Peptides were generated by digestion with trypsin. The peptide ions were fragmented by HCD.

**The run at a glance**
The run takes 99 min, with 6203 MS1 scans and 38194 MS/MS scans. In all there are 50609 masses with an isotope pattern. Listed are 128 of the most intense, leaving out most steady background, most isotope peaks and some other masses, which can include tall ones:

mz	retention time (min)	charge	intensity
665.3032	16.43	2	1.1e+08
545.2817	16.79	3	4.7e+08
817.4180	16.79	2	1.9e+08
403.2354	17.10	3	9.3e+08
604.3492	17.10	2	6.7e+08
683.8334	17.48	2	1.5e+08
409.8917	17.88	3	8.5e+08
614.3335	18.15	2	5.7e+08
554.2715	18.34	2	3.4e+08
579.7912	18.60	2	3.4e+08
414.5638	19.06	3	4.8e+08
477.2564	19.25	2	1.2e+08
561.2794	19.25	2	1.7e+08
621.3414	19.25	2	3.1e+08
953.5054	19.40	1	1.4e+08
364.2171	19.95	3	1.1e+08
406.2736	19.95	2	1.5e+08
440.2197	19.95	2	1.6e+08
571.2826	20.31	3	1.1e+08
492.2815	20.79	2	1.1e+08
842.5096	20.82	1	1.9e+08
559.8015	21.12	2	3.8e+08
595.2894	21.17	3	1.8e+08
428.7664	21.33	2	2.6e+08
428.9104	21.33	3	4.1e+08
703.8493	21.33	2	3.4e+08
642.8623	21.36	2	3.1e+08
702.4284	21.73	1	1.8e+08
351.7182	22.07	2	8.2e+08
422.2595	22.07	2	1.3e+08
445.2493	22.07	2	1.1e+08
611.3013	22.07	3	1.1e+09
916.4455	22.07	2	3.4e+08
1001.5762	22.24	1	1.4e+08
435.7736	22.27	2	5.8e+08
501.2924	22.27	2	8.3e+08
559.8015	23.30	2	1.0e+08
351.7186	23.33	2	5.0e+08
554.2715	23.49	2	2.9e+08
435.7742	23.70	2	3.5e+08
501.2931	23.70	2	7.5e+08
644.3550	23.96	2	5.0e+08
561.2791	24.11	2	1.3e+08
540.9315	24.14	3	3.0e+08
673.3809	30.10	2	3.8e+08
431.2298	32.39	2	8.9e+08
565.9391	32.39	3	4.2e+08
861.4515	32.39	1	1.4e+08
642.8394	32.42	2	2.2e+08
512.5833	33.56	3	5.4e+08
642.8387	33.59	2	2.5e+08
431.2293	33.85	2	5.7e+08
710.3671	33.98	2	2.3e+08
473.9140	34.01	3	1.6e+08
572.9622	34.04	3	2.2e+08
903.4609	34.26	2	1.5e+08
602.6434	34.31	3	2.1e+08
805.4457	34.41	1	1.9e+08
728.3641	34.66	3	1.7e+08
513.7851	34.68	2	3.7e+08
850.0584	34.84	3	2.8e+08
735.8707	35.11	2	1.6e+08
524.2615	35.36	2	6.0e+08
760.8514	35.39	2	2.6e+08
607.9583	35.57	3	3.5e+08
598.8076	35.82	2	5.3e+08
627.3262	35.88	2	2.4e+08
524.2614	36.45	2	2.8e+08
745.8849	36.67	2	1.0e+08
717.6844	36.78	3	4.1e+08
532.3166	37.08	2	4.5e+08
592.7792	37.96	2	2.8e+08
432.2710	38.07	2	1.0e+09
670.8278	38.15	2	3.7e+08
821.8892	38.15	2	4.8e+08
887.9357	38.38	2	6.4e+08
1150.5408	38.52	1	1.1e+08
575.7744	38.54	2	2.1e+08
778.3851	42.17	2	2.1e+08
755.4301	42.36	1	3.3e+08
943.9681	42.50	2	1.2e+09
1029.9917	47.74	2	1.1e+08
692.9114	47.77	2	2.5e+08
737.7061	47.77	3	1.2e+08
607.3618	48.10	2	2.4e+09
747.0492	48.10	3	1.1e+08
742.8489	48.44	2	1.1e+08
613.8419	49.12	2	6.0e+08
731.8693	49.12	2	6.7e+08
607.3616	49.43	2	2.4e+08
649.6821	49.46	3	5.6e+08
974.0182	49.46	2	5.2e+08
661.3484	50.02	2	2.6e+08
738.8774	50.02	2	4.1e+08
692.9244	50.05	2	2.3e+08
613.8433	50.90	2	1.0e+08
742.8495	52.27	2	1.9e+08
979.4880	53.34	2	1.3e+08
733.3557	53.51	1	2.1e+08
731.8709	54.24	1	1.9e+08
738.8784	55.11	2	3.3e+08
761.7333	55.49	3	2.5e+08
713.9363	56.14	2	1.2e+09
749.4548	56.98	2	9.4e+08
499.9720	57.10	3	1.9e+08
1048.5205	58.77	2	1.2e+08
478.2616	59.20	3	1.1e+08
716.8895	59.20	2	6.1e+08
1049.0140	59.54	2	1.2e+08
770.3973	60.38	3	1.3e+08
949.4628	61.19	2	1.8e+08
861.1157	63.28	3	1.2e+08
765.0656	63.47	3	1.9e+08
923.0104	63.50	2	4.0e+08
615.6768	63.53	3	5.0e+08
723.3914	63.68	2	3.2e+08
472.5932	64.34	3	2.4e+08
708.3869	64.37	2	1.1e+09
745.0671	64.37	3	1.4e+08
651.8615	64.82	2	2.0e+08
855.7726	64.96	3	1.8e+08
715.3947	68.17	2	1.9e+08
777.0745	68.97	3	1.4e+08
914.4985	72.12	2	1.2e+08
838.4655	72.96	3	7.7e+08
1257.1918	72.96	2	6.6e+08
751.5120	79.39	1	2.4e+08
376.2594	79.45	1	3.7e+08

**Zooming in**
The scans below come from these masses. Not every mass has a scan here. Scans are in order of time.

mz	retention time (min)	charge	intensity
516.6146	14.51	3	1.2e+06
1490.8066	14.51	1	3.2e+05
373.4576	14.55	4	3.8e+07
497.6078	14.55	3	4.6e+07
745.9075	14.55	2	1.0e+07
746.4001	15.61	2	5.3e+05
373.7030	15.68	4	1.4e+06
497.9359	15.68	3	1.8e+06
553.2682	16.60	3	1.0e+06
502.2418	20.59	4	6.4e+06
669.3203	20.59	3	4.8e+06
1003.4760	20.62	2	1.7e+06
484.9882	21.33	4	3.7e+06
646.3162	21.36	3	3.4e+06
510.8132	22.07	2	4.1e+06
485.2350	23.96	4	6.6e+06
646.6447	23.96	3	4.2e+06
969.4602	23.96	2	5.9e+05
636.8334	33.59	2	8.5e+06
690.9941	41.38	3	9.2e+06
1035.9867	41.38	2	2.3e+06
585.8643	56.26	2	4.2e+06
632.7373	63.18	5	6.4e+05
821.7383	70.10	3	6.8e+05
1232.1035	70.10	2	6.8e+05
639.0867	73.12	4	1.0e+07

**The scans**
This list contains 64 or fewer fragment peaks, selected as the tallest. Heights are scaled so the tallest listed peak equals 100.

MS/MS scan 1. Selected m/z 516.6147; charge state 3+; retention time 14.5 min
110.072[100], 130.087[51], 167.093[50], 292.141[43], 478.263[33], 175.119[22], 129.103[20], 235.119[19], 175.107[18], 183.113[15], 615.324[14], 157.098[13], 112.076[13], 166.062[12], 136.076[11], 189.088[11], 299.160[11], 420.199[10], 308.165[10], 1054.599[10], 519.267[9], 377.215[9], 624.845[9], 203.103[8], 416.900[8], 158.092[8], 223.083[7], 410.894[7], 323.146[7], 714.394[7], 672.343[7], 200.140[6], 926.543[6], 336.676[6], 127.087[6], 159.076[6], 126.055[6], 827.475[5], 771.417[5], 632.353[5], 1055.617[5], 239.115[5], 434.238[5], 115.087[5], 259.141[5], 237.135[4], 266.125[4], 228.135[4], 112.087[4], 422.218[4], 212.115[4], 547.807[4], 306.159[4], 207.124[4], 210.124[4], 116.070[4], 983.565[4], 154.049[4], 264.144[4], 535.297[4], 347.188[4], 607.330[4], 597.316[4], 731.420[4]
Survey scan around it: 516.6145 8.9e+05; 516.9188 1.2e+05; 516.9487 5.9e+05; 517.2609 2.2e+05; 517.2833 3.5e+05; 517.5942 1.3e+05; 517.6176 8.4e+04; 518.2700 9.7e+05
Fragment annotation:
175.119,y1
377.215,y3
478.263,y4
615.324,y5
308.165,y5^2+
714.394,y6
827.475,y7
926.543,y8
1054.599,y9
624.845,y10^2+
416.900,y10^3+
203.103,b2
158.092,y1-NH3
259.141,y2-NH3
597.316,y5-H2O
299.160,y5-H2O^2+
175.107,a2
420.199,int. PH[Carbamidomethyl]Q
422.218,int. H[Carbamidomethyl]QV
519.267,int. PH[Carbamidomethyl]QV
535.297,int. H[Carbamidomethyl]QVL
632.353,int. PH[Carbamidomethyl]QVL
731.420,int. PH[Carbamidomethyl]QVLV
110.072,Imm-H
112.087,Imm-R-NH3
Match: TTPH[Carbamidomethyl]QVLVHTTTR
Posterior probability: 70%

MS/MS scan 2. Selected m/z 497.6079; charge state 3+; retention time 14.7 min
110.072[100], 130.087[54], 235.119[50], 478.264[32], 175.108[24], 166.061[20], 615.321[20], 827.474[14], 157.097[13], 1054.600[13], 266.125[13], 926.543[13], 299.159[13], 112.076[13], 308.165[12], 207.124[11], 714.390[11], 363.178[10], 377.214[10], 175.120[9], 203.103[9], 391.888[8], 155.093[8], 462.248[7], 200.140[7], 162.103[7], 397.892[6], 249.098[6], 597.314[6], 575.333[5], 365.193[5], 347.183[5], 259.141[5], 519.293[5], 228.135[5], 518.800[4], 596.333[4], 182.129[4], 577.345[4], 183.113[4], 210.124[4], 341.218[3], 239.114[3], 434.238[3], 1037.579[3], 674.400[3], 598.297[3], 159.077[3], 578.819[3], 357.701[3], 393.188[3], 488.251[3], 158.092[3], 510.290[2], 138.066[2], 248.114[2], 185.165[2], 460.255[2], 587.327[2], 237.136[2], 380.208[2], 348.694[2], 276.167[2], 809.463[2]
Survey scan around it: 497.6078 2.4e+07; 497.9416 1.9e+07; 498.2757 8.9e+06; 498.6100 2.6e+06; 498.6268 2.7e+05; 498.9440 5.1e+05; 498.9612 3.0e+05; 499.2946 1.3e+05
Fragment annotation:
175.120,y1
276.167,y2
377.214,y3
478.264,y4
615.321,y5
308.165,y5^2+
714.390,y6
357.701,y6^2+
827.474,y7
926.543,y8
1054.600,y9
596.333,y10^2+
397.892,y10^3+
203.103,b2
158.092,y1-NH3
259.141,y2-NH3
460.255,y4-H2O
597.314,y5-H2O
598.297,y5-NH3
299.159,y5-H2O^2+
348.694,y6-H2O^2+
809.463,y7-H2O
1037.579,y9-NH3
518.800,y9-H2O^2+
519.293,y9-NH3^2+
587.327,y10-H2O^2+
380.208,b7-H2O^2+
175.108,a2
200.140,int. QV-CO
207.124,int. PH-CO
228.135,int. QV
235.119,int. PH
237.136,int. VH
239.114,int. HT
266.125,int. HQ
341.218,int. QVL
363.178,int. PHQ
365.193,int. HQV
462.248,int. PHQV
575.333,int. PHQVL
674.400,int. PHQVLV
110.072,Imm-H
Match: TTPHQVLVHTTTR
Posterior probability: 99%

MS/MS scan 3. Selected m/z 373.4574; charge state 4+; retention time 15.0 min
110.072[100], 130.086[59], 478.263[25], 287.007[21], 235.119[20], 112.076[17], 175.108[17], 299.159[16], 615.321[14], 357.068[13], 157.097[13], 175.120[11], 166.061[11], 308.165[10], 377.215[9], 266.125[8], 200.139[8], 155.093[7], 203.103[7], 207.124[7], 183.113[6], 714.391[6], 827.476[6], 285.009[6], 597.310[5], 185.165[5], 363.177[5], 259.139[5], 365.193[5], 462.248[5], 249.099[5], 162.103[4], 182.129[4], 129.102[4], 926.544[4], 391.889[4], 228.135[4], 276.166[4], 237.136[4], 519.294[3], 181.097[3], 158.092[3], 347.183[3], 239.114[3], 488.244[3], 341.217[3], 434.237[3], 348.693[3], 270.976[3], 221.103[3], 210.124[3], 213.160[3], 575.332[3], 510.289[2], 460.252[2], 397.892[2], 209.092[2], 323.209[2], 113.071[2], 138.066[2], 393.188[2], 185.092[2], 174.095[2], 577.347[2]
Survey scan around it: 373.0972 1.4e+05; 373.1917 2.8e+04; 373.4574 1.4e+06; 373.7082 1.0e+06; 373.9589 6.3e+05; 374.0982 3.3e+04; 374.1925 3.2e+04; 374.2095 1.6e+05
Same neutral mass as scan 2, in a different charge state and at about the same time. Recurring here: scan 2's y3, y4, y5, y5^2+, y6, y7, y8 and y10^3+.
Fragment annotation:
175.120,y1
276.166,y2
377.215,y3
478.263,y4
615.321,y5
308.165,y5^2+
714.391,y6
827.476,y7
926.544,y8
397.892,y10^3+
203.103,b2
158.092,y1-NH3
259.139,y2-NH3
460.252,y4-H2O
597.310,y5-H2O
299.159,y5-H2O^2+
348.693,y6-H2O^2+
519.294,y9-NH3^2+
185.092,b2-H2O
175.108,a2
185.165,int. VL-CO
200.139,int. QV-CO
207.124,int. PH-CO
213.160,int. VL
221.103,int. HT-H2O
228.135,int. QV
235.119,int. PH
237.136,int. VH
239.114,int. HT
266.125,int. HQ
341.217,int. QVL
363.177,int. PHQ
365.193,int. HQV
462.248,int. PHQV
575.332,int. PHQVL
110.072,Imm-H
Match: TTPHQVLVHTTTR
Posterior probability: 99%

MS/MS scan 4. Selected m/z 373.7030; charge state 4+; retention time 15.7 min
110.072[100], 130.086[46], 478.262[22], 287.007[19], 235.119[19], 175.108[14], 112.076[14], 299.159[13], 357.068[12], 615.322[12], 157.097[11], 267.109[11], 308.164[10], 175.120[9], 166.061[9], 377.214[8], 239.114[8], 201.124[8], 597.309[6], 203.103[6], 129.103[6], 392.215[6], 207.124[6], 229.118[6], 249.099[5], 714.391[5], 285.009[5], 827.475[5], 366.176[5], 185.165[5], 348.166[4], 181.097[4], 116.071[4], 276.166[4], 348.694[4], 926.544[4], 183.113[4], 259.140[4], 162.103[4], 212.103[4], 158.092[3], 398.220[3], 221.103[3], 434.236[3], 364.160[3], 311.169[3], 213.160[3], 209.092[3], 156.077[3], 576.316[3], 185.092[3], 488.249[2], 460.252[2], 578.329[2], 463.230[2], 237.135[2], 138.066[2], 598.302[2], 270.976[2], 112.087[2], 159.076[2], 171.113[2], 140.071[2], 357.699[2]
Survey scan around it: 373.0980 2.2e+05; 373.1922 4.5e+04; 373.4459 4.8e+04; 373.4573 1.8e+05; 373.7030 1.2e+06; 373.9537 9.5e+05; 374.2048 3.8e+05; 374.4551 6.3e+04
Compared with scan 2, the neutral mass is about 0.98 Da heavier. Shared peaks include scan 2's y3, y4, y5, y5^2+, y6, y6^2+, y7 and y8. Moved by the same mass, divided by the ion's charge: that scan's y10^3+ to 398.220.
Fragment annotation:
175.120,y1
276.166,y2
377.214,y3
478.262,y4
615.322,y5
308.164,y5^2+
714.391,y6
357.699,y6^2+
827.475,y7
926.544,y8
398.220,y10^3+
203.103,b2
158.092,y1-NH3
259.140,y2-NH3
460.252,y4-H2O
597.309,y5-H2O
299.159,y5-H2O^2+
348.694,y6-H2O^2+
185.092,b2-H2O
175.108,a2
185.165,int. VL-CO
201.124,int. Q[Deamidated]V-CO
207.124,int. PH-CO
213.160,int. VL
221.103,int. HT-H2O
229.118,int. Q[Deamidated]V
235.119,int. PH
237.135,int. VH
239.114,int. HT
267.109,int. HQ[Deamidated]
364.160,int. PHQ[Deamidated]
366.176,int. HQ[Deamidated]V
463.230,int. PHQ[Deamidated]V
576.316,int. PHQ[Deamidated]VL
110.072,Imm-H
112.087,Imm-R-NH3
Match: TTPHQ[Deamidated]VLVHTTTR
Posterior probability: 90%

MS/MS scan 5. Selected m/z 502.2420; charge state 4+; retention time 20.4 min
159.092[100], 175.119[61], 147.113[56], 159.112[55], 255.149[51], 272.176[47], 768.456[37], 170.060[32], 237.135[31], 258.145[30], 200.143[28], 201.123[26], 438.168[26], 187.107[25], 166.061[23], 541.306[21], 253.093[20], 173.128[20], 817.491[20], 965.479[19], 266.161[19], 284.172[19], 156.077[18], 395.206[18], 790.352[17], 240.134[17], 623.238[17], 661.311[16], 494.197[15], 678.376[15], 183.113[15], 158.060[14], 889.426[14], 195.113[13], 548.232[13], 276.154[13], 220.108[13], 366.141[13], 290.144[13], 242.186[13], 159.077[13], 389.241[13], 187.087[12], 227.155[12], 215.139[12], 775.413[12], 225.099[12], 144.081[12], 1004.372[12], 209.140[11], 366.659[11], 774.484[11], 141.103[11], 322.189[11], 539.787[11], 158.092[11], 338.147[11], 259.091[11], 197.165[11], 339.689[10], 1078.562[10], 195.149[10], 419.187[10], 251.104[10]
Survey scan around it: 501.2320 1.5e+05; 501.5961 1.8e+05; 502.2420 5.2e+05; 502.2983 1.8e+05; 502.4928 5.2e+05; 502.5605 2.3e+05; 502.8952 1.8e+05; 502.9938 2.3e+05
Fragment annotation:
147.113,y1
276.154,y2
389.241,y3
775.413,y7
889.426,y15^2+
366.141,b3
494.197,b4
623.238,b5
438.168,b7^2+
1004.372,b8
258.145,y2-H2O
338.147,a3
Match: [Acetyl]-ADHQEHDEVKGESLLEK
Posterior probability: 99%

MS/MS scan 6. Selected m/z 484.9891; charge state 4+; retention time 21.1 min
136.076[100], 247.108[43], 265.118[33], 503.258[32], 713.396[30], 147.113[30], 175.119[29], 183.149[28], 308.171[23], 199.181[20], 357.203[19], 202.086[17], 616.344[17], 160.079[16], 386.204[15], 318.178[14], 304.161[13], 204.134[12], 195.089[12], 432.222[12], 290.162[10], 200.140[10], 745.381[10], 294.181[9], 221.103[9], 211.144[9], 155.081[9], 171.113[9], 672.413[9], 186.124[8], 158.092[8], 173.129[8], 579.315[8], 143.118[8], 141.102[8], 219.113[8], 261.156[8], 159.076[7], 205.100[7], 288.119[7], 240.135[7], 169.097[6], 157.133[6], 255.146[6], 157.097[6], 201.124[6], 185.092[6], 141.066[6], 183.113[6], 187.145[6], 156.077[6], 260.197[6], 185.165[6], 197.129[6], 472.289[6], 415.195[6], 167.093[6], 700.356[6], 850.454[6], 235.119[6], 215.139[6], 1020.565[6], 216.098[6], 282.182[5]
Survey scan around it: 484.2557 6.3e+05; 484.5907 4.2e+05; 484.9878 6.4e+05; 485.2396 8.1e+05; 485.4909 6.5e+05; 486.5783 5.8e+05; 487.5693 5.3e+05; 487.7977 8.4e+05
Fragment annotation:
147.113,y1
204.134,y2
261.156,y3
318.178,y4
432.222,y5
503.258,y6
616.344,y7
713.396,y8
357.203,y8^2+
850.454,y9
1020.565,y11
579.315,y12^2+
186.124,y2-H2O
415.195,y5-NH3
265.118,a2
141.066,int. TG-H2O
143.118,int. GI-CO
155.081,int. GP
159.076,int. TG
167.093,int. HG-CO
171.113,int. GI
183.149,int. PL-CO
195.089,int. HG
211.144,int. PL
235.119,int. HP
282.182,int. PLA
308.171,int. HGI
136.076,Imm-Y
Match: EYMTGPTHGIHPLANGGGK
Posterior probability: 99%

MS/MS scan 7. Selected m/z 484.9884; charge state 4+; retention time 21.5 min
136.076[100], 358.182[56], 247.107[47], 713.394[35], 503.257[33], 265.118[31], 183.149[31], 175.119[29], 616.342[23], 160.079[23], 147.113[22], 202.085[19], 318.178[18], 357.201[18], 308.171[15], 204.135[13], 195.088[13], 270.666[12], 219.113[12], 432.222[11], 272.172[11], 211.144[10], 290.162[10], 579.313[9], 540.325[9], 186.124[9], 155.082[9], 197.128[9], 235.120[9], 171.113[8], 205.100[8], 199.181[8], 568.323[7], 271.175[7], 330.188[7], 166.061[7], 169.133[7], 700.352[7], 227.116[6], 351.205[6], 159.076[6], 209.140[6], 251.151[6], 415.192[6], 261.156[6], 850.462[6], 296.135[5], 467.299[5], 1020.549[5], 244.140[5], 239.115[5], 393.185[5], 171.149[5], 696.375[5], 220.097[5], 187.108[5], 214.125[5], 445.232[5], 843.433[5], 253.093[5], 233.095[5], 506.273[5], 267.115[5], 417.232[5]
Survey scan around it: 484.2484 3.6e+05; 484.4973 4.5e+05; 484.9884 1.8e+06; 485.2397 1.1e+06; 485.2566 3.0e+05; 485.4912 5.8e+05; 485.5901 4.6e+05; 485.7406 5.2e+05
The same precursor as scan 6 and at about the same time. Shared peaks include scan 6's y4, y5, y6, y7, y8, y8^2+, y9 and y12^2+.
Fragment annotation:
147.113,y1
204.135,y2
261.156,y3
318.178,y4
432.222,y5
503.257,y6
616.342,y7
713.394,y8
357.201,y8^2+
850.462,y9
579.313,y12^2+
186.124,y2-H2O
187.108,y2-NH3
415.192,y5-NH3
696.375,y8-NH3
265.118,a2
155.082,int. GP
159.076,int. TG
171.113,int. GI
183.149,int. PL-CO
195.088,int. HG
205.100,int. MT-CO
211.144,int. PL
233.095,int. MT
235.120,int. HP
239.115,int. TH
251.151,int. IH
296.135,int. THG
308.171,int. HGI
393.185,int. GPTH
445.232,int. HGIH
506.273,int. PTHGI
136.076,Imm-Y
Match: EYMTGPTHGIHPLANGGGK
Posterior probability: 99%

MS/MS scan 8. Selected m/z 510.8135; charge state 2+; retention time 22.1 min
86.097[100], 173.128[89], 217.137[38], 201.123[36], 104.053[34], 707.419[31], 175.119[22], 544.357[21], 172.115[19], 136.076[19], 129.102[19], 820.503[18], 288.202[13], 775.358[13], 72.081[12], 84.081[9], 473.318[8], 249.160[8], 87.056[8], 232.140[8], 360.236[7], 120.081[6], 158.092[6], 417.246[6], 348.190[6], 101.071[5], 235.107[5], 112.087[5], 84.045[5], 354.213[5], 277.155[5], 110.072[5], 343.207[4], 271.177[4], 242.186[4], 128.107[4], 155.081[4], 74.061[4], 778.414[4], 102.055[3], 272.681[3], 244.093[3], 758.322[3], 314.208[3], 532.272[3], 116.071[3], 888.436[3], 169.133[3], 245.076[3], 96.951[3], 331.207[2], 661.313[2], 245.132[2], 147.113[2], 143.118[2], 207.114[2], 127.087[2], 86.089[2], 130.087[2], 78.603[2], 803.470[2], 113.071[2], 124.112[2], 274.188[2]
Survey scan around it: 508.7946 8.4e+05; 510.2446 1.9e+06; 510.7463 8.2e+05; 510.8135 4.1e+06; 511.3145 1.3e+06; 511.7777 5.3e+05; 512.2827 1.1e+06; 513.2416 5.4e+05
Fragment annotation:
175.119,y1
232.140,y2
360.236,y3
473.318,y4
544.357,y5
272.681,y5^2+
707.419,y6
354.213,y6^2+
820.503,y7
201.123,b2
314.208,b3
158.092,y1-NH3
343.207,y3-NH3
803.470,y7-NH3
173.128,a2
207.114,int. YA-CO
235.107,int. YA
242.186,int. LK
249.160,int. IY-CO
277.155,int. IY
348.190,int. IYA
84.081,Imm-K-NH3
86.097,Imm-L/I
112.087,Imm-R-NH3
136.076,Imm-Y
Match: SIIYALKGR
Posterior probability: 50%
Other contenders: SILYALKGR, probability 50%

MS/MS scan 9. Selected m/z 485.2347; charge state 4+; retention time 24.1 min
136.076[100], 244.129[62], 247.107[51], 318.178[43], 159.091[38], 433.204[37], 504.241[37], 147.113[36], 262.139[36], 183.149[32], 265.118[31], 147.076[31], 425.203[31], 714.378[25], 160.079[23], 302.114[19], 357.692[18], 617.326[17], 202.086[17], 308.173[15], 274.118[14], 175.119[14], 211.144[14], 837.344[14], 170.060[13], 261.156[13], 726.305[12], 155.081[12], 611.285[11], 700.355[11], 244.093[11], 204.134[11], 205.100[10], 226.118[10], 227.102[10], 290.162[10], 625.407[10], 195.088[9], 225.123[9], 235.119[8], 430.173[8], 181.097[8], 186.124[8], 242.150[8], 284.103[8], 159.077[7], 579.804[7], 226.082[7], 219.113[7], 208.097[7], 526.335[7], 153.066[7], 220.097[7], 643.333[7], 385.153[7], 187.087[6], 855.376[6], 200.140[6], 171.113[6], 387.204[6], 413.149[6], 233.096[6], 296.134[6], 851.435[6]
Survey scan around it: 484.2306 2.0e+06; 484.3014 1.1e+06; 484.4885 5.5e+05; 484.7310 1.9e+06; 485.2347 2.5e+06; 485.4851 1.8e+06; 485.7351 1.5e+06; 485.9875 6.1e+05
Compared with scan 6, the neutral mass is about 0.98 Da heavier. Recurring here: that scan's y1, y2, y3 and y4. Moved by the same mass, divided by the ion's charge: that scan's y5 to 433.204, y6 to 504.241, y7 to 617.326, y8 to 714.378, y8^2+ to 357.692.
Fragment annotation:
147.113,y1
204.134,y2
261.156,y3
318.178,y4
433.204,y5
504.241,y6
617.326,y7
714.378,y8
357.692,y8^2+
851.435,y9
579.804,y12^2+
186.124,y2-H2O
244.129,y3-NH3
265.118,a2
155.081,int. GP
159.077,int. TG
171.113,int. GI
183.149,int. PL-CO
195.088,int. HG
205.100,int. MT-CO
211.144,int. PL
233.096,int. MT
235.119,int. HP
244.093,int. AN[Deamidated]G
296.134,int. THG
308.173,int. HGI
643.333,int. PTHGIH
136.076,Imm-Y
Match: EYMTGPTHGIHPLAN[Deamidated]GGGK
Posterior probability: 99%

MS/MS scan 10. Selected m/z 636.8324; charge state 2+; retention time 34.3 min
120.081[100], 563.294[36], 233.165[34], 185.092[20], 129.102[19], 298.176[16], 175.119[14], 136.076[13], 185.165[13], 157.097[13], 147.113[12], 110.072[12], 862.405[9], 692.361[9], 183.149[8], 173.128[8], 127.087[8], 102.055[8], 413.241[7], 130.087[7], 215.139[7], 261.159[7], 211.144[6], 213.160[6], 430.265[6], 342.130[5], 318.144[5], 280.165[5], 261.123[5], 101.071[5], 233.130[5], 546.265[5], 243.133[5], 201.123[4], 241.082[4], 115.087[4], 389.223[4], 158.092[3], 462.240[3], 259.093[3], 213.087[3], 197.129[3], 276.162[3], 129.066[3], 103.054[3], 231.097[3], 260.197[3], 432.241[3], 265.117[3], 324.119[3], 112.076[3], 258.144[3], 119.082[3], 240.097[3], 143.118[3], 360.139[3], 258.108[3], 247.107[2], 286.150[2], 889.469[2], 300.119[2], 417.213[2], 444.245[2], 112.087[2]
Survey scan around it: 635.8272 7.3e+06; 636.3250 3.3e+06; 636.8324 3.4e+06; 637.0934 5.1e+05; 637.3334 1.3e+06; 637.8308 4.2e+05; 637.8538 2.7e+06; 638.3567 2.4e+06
Fragment annotation:
175.119,y1
563.294,y4
862.405,y7
185.092,b2
298.176,b3
158.092,y1-NH3
286.150,y2-NH3
546.265,y4-NH3
280.165,b3-H2O
692.361,b7-H2O
157.097,a2
300.119,int. PSD
101.071,Imm-Q
112.087,Imm-R-NH3
136.076,Imm-Y
Match: SPLLPSDPYQR
Posterior probability: 99%

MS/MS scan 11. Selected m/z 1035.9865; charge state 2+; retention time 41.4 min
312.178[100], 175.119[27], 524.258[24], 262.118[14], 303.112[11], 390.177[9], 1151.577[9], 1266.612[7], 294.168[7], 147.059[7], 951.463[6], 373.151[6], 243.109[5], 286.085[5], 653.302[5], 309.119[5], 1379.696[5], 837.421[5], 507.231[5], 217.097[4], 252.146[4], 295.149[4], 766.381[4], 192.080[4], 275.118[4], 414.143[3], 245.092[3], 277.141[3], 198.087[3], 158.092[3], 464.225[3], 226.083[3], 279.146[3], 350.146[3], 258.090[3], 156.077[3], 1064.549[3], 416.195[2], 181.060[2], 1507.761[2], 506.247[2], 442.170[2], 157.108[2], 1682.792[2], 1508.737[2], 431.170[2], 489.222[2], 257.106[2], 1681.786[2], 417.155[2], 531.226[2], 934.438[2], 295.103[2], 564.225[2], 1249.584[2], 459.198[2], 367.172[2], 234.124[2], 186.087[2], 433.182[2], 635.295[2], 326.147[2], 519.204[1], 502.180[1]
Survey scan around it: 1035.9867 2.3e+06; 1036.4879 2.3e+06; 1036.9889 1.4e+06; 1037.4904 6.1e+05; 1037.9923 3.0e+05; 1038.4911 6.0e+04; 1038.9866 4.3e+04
Fragment annotation:
175.119,y1
312.178,y2
524.258,y4
653.302,y5
766.381,y6
837.421,y7
951.463,y8
1064.549,y9
1681.786,y14
262.118,b2
390.177,b3
157.108,y1-H2O
158.092,y1-NH3
294.168,y2-H2O
295.149,y2-NH3
506.247,y4-H2O
507.231,y4-NH3
635.295,y5-H2O
934.438,y8-NH3
245.092,b2-NH3
373.151,b3-NH3
234.124,a2
186.087,int. NA
243.109,int. NQ
350.146,int. PDH
417.155,int. QC[Carbamidomethyl]Q
1682.792,y14 M+1
Match: FNQC[Carbamidomethyl]QLDTINALEPDHR
Posterior probability: 99%

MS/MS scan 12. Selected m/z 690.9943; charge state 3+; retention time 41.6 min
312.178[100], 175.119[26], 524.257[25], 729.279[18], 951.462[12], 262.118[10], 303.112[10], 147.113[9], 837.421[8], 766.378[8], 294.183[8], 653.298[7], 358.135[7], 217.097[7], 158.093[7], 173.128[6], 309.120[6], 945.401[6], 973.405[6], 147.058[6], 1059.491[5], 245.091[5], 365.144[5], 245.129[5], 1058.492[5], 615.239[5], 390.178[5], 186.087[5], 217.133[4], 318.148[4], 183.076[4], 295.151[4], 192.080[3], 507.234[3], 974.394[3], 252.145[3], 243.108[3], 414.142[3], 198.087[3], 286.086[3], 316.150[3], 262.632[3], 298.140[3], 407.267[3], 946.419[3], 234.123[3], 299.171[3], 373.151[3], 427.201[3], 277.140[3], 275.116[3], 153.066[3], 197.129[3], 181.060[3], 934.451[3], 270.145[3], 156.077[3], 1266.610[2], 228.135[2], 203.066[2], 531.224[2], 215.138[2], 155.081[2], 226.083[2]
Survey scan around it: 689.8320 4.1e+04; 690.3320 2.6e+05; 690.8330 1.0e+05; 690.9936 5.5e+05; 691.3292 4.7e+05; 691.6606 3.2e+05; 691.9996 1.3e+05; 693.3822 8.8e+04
Same neutral mass as scan 11, in a different charge state and at about the same time. Shared peaks include scan 11's b3, y1, y2, y4, y5, y6, y7 and y8.
Fragment annotation:
175.119,y1
312.178,y2
427.201,y3
524.257,y4
262.632,y4^2+
653.298,y5
766.378,y6
837.421,y7
951.462,y8
262.118,b2
390.178,b3
158.093,y1-NH3
295.151,y2-NH3
507.234,y4-NH3
318.148,y5-H2O^2+
245.091,b2-NH3
373.151,b3-NH3
234.123,a2
186.087,int. NA
197.129,int. TI-H2O
215.138,int. TI
228.135,int. IN
243.108,int. NQ
299.171,int. INA
Match: FNQC[Carbamidomethyl]QLDTINALEPDHR
Posterior probability: 99%

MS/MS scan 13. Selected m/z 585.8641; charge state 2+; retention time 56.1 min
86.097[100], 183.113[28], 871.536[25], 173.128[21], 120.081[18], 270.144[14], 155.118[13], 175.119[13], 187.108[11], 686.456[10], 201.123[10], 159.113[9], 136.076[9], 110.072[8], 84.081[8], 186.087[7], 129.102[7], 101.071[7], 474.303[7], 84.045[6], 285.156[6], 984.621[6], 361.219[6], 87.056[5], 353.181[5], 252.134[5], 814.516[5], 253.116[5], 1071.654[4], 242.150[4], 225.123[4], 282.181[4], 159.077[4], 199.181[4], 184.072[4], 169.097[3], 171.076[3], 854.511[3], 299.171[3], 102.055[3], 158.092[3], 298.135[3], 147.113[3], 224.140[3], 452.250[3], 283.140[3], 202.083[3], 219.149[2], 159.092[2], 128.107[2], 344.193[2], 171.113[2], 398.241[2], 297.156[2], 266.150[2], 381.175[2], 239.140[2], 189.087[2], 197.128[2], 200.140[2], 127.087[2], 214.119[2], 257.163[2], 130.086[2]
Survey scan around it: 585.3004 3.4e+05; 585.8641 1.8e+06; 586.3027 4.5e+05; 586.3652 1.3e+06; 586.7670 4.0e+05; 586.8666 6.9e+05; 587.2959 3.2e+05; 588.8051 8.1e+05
Fragment annotation:
175.119,y1
361.219,y3
474.303,y4
686.456,y6
814.516,y7
871.536,y8
984.621,y9
1071.654,y10
187.108,b2
158.092,y1-NH3
257.163,y2-NH3
344.193,y3-NH3
854.511,y8-NH3
169.097,b2-H2O
282.181,b3-H2O
159.113,a2
171.113,int. IG
173.128,int. SI-CO
183.113,int. SI-H2O
186.087,int. GQ
201.123,int. SI
285.156,int. GQV
299.171,int. IGQ
398.241,int. IGQV
84.045,Imm-Q-NH3
86.097,Imm-L/I
101.071,Imm-Q
Match: VSIGQVLLSVR
Posterior probability: 99%

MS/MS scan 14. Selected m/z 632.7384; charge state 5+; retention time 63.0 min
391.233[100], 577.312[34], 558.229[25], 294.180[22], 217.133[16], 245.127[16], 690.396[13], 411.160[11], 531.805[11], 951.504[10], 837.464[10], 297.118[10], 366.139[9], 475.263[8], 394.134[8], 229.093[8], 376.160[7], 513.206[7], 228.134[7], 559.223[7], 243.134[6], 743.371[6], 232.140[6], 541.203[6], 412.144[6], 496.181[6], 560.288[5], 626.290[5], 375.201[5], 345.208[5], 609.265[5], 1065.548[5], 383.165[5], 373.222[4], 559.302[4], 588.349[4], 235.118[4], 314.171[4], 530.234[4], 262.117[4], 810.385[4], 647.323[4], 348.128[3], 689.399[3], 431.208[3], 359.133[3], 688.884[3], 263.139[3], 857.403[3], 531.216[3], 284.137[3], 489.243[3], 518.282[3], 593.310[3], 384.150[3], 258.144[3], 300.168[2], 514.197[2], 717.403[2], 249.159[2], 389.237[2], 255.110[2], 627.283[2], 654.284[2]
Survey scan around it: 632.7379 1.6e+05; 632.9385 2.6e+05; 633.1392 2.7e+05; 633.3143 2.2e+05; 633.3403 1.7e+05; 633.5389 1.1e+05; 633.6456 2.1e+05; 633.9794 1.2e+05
Fragment annotation:
232.140,y2
475.263,y8^2+
531.805,y9^2+
588.349,y10^2+
688.884,y12^2+
217.133,b3^2+
717.403,b6
951.504,b8
593.310,b10^2+
743.371,b12^2+
249.159,a2
Match: LYRNGIYAPHWNINANSLLYVIRGEGR
Posterior probability: 90%
Looks chimeric with: NILEAAFNTNYEEIEK (3+, m/z 633.31): b2 228.134, y3 389.237, y4 518.282, y5 647.323, y6 810.385

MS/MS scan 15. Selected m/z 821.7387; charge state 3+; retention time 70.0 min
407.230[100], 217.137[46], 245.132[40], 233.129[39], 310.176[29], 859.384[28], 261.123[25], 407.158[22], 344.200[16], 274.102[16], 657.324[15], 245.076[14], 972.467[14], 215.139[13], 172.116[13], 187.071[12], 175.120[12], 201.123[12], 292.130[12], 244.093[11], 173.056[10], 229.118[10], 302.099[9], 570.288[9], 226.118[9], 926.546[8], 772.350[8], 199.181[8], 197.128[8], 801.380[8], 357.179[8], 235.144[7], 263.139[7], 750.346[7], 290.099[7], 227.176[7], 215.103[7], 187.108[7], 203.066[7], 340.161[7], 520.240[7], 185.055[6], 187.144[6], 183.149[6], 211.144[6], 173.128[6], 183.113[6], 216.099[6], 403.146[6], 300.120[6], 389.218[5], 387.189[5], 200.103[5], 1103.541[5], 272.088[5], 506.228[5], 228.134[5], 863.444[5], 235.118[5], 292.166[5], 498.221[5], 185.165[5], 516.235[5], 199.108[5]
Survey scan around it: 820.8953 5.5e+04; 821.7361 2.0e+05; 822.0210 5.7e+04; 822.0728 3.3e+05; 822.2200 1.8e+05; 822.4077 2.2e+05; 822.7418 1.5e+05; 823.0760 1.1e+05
Fragment annotation:
310.176,y2
407.230,y3
570.288,y4
657.324,y5
772.350,y6
859.384,y7
972.467,y8
245.132,b2
344.200,b3
750.346,b6
292.166,y2-H2O
389.218,y3-H2O
217.137,a2
173.056,int. GD
173.128,int. LS-CO
183.113,int. LS-H2O
185.055,int. SD-H2O
187.144,int. LT-CO
197.128,int. LT-H2O
199.181,int. LL-CO
201.123,int. LS
203.066,int. SD
215.139,int. LT
216.099,int. QD-CO
227.176,int. LL
229.118,int. DL
233.129,int. YP-CO
235.144,int. VY-CO
244.093,int. QD
245.076,int. DE
261.123,int. YP
263.139,int. VY
272.088,int. SDS-H2O
274.102,int. TGD
290.099,int. SDS
292.130,int. YQ
302.099,int. GDE
357.179,int. QDL
387.189,int. LTGD
403.146,int. TGDE
407.158,int. YQD
506.228,int. VYQD
520.240,int. YQDL
Match: MLVYQDLLTGDELLSDSYPYK
Posterior probability: 99%

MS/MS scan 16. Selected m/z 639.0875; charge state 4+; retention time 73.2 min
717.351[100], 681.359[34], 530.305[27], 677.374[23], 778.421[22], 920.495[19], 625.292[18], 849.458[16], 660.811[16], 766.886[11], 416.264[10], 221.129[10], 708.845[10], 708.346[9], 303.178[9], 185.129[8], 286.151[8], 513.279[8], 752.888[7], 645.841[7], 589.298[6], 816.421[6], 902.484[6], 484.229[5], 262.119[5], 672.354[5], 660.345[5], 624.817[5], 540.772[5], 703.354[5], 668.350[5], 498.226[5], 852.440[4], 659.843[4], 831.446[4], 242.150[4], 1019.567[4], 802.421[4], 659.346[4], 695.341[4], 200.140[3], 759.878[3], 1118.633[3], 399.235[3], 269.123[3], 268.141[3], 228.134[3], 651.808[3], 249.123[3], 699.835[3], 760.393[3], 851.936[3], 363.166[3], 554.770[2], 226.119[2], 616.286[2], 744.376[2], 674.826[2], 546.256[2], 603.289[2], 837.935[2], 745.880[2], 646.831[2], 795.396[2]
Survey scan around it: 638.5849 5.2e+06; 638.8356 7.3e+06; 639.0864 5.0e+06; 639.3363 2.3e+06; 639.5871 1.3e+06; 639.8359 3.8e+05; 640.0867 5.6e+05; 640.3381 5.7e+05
Fragment annotation: none made
Match: unassigned

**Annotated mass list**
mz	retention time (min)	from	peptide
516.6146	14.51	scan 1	TTPH[Carbamidomethyl]QVLVHTTTR (uncertain)
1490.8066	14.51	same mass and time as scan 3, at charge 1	TTPHQVLVHTTTR
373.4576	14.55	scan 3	TTPHQVLVHTTTR
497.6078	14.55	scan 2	TTPHQVLVHTTTR
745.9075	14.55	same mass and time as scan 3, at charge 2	TTPHQVLVHTTTR
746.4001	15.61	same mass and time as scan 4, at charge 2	TTPHQ[Deamidated]VLVHTTTR
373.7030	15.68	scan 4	TTPHQ[Deamidated]VLVHTTTR
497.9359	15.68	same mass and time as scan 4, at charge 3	TTPHQ[Deamidated]VLVHTTTR
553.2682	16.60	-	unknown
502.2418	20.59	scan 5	[Acetyl]-ADHQEHDEVKGESLLEK
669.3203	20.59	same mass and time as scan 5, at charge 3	[Acetyl]-ADHQEHDEVKGESLLEK
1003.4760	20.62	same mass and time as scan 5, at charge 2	[Acetyl]-ADHQEHDEVKGESLLEK
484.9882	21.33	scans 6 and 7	EYMTGPTHGIHPLANGGGK
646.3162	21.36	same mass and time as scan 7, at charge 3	EYMTGPTHGIHPLANGGGK
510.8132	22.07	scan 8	SIIYALKGR (I or L uncertain)
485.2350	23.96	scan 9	EYMTGPTHGIHPLAN[Deamidated]GGGK
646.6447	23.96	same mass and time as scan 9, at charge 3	EYMTGPTHGIHPLAN[Deamidated]GGGK
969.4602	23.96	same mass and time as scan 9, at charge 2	EYMTGPTHGIHPLAN[Deamidated]GGGK
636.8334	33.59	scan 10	SPLLPSDPYQR
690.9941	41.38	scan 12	FNQC[Carbamidomethyl]QLDTINALEPDHR
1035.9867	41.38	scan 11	FNQC[Carbamidomethyl]QLDTINALEPDHR
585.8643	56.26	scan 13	VSIGQVLLSVR
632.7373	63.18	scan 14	LYRNGIYAPHWNINANSLLYVIRGEGR
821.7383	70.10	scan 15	MLVYQDLLTGDELLSDSYPYK
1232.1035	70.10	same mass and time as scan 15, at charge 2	MLVYQDLLTGDELLSDSYPYK
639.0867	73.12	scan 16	unknown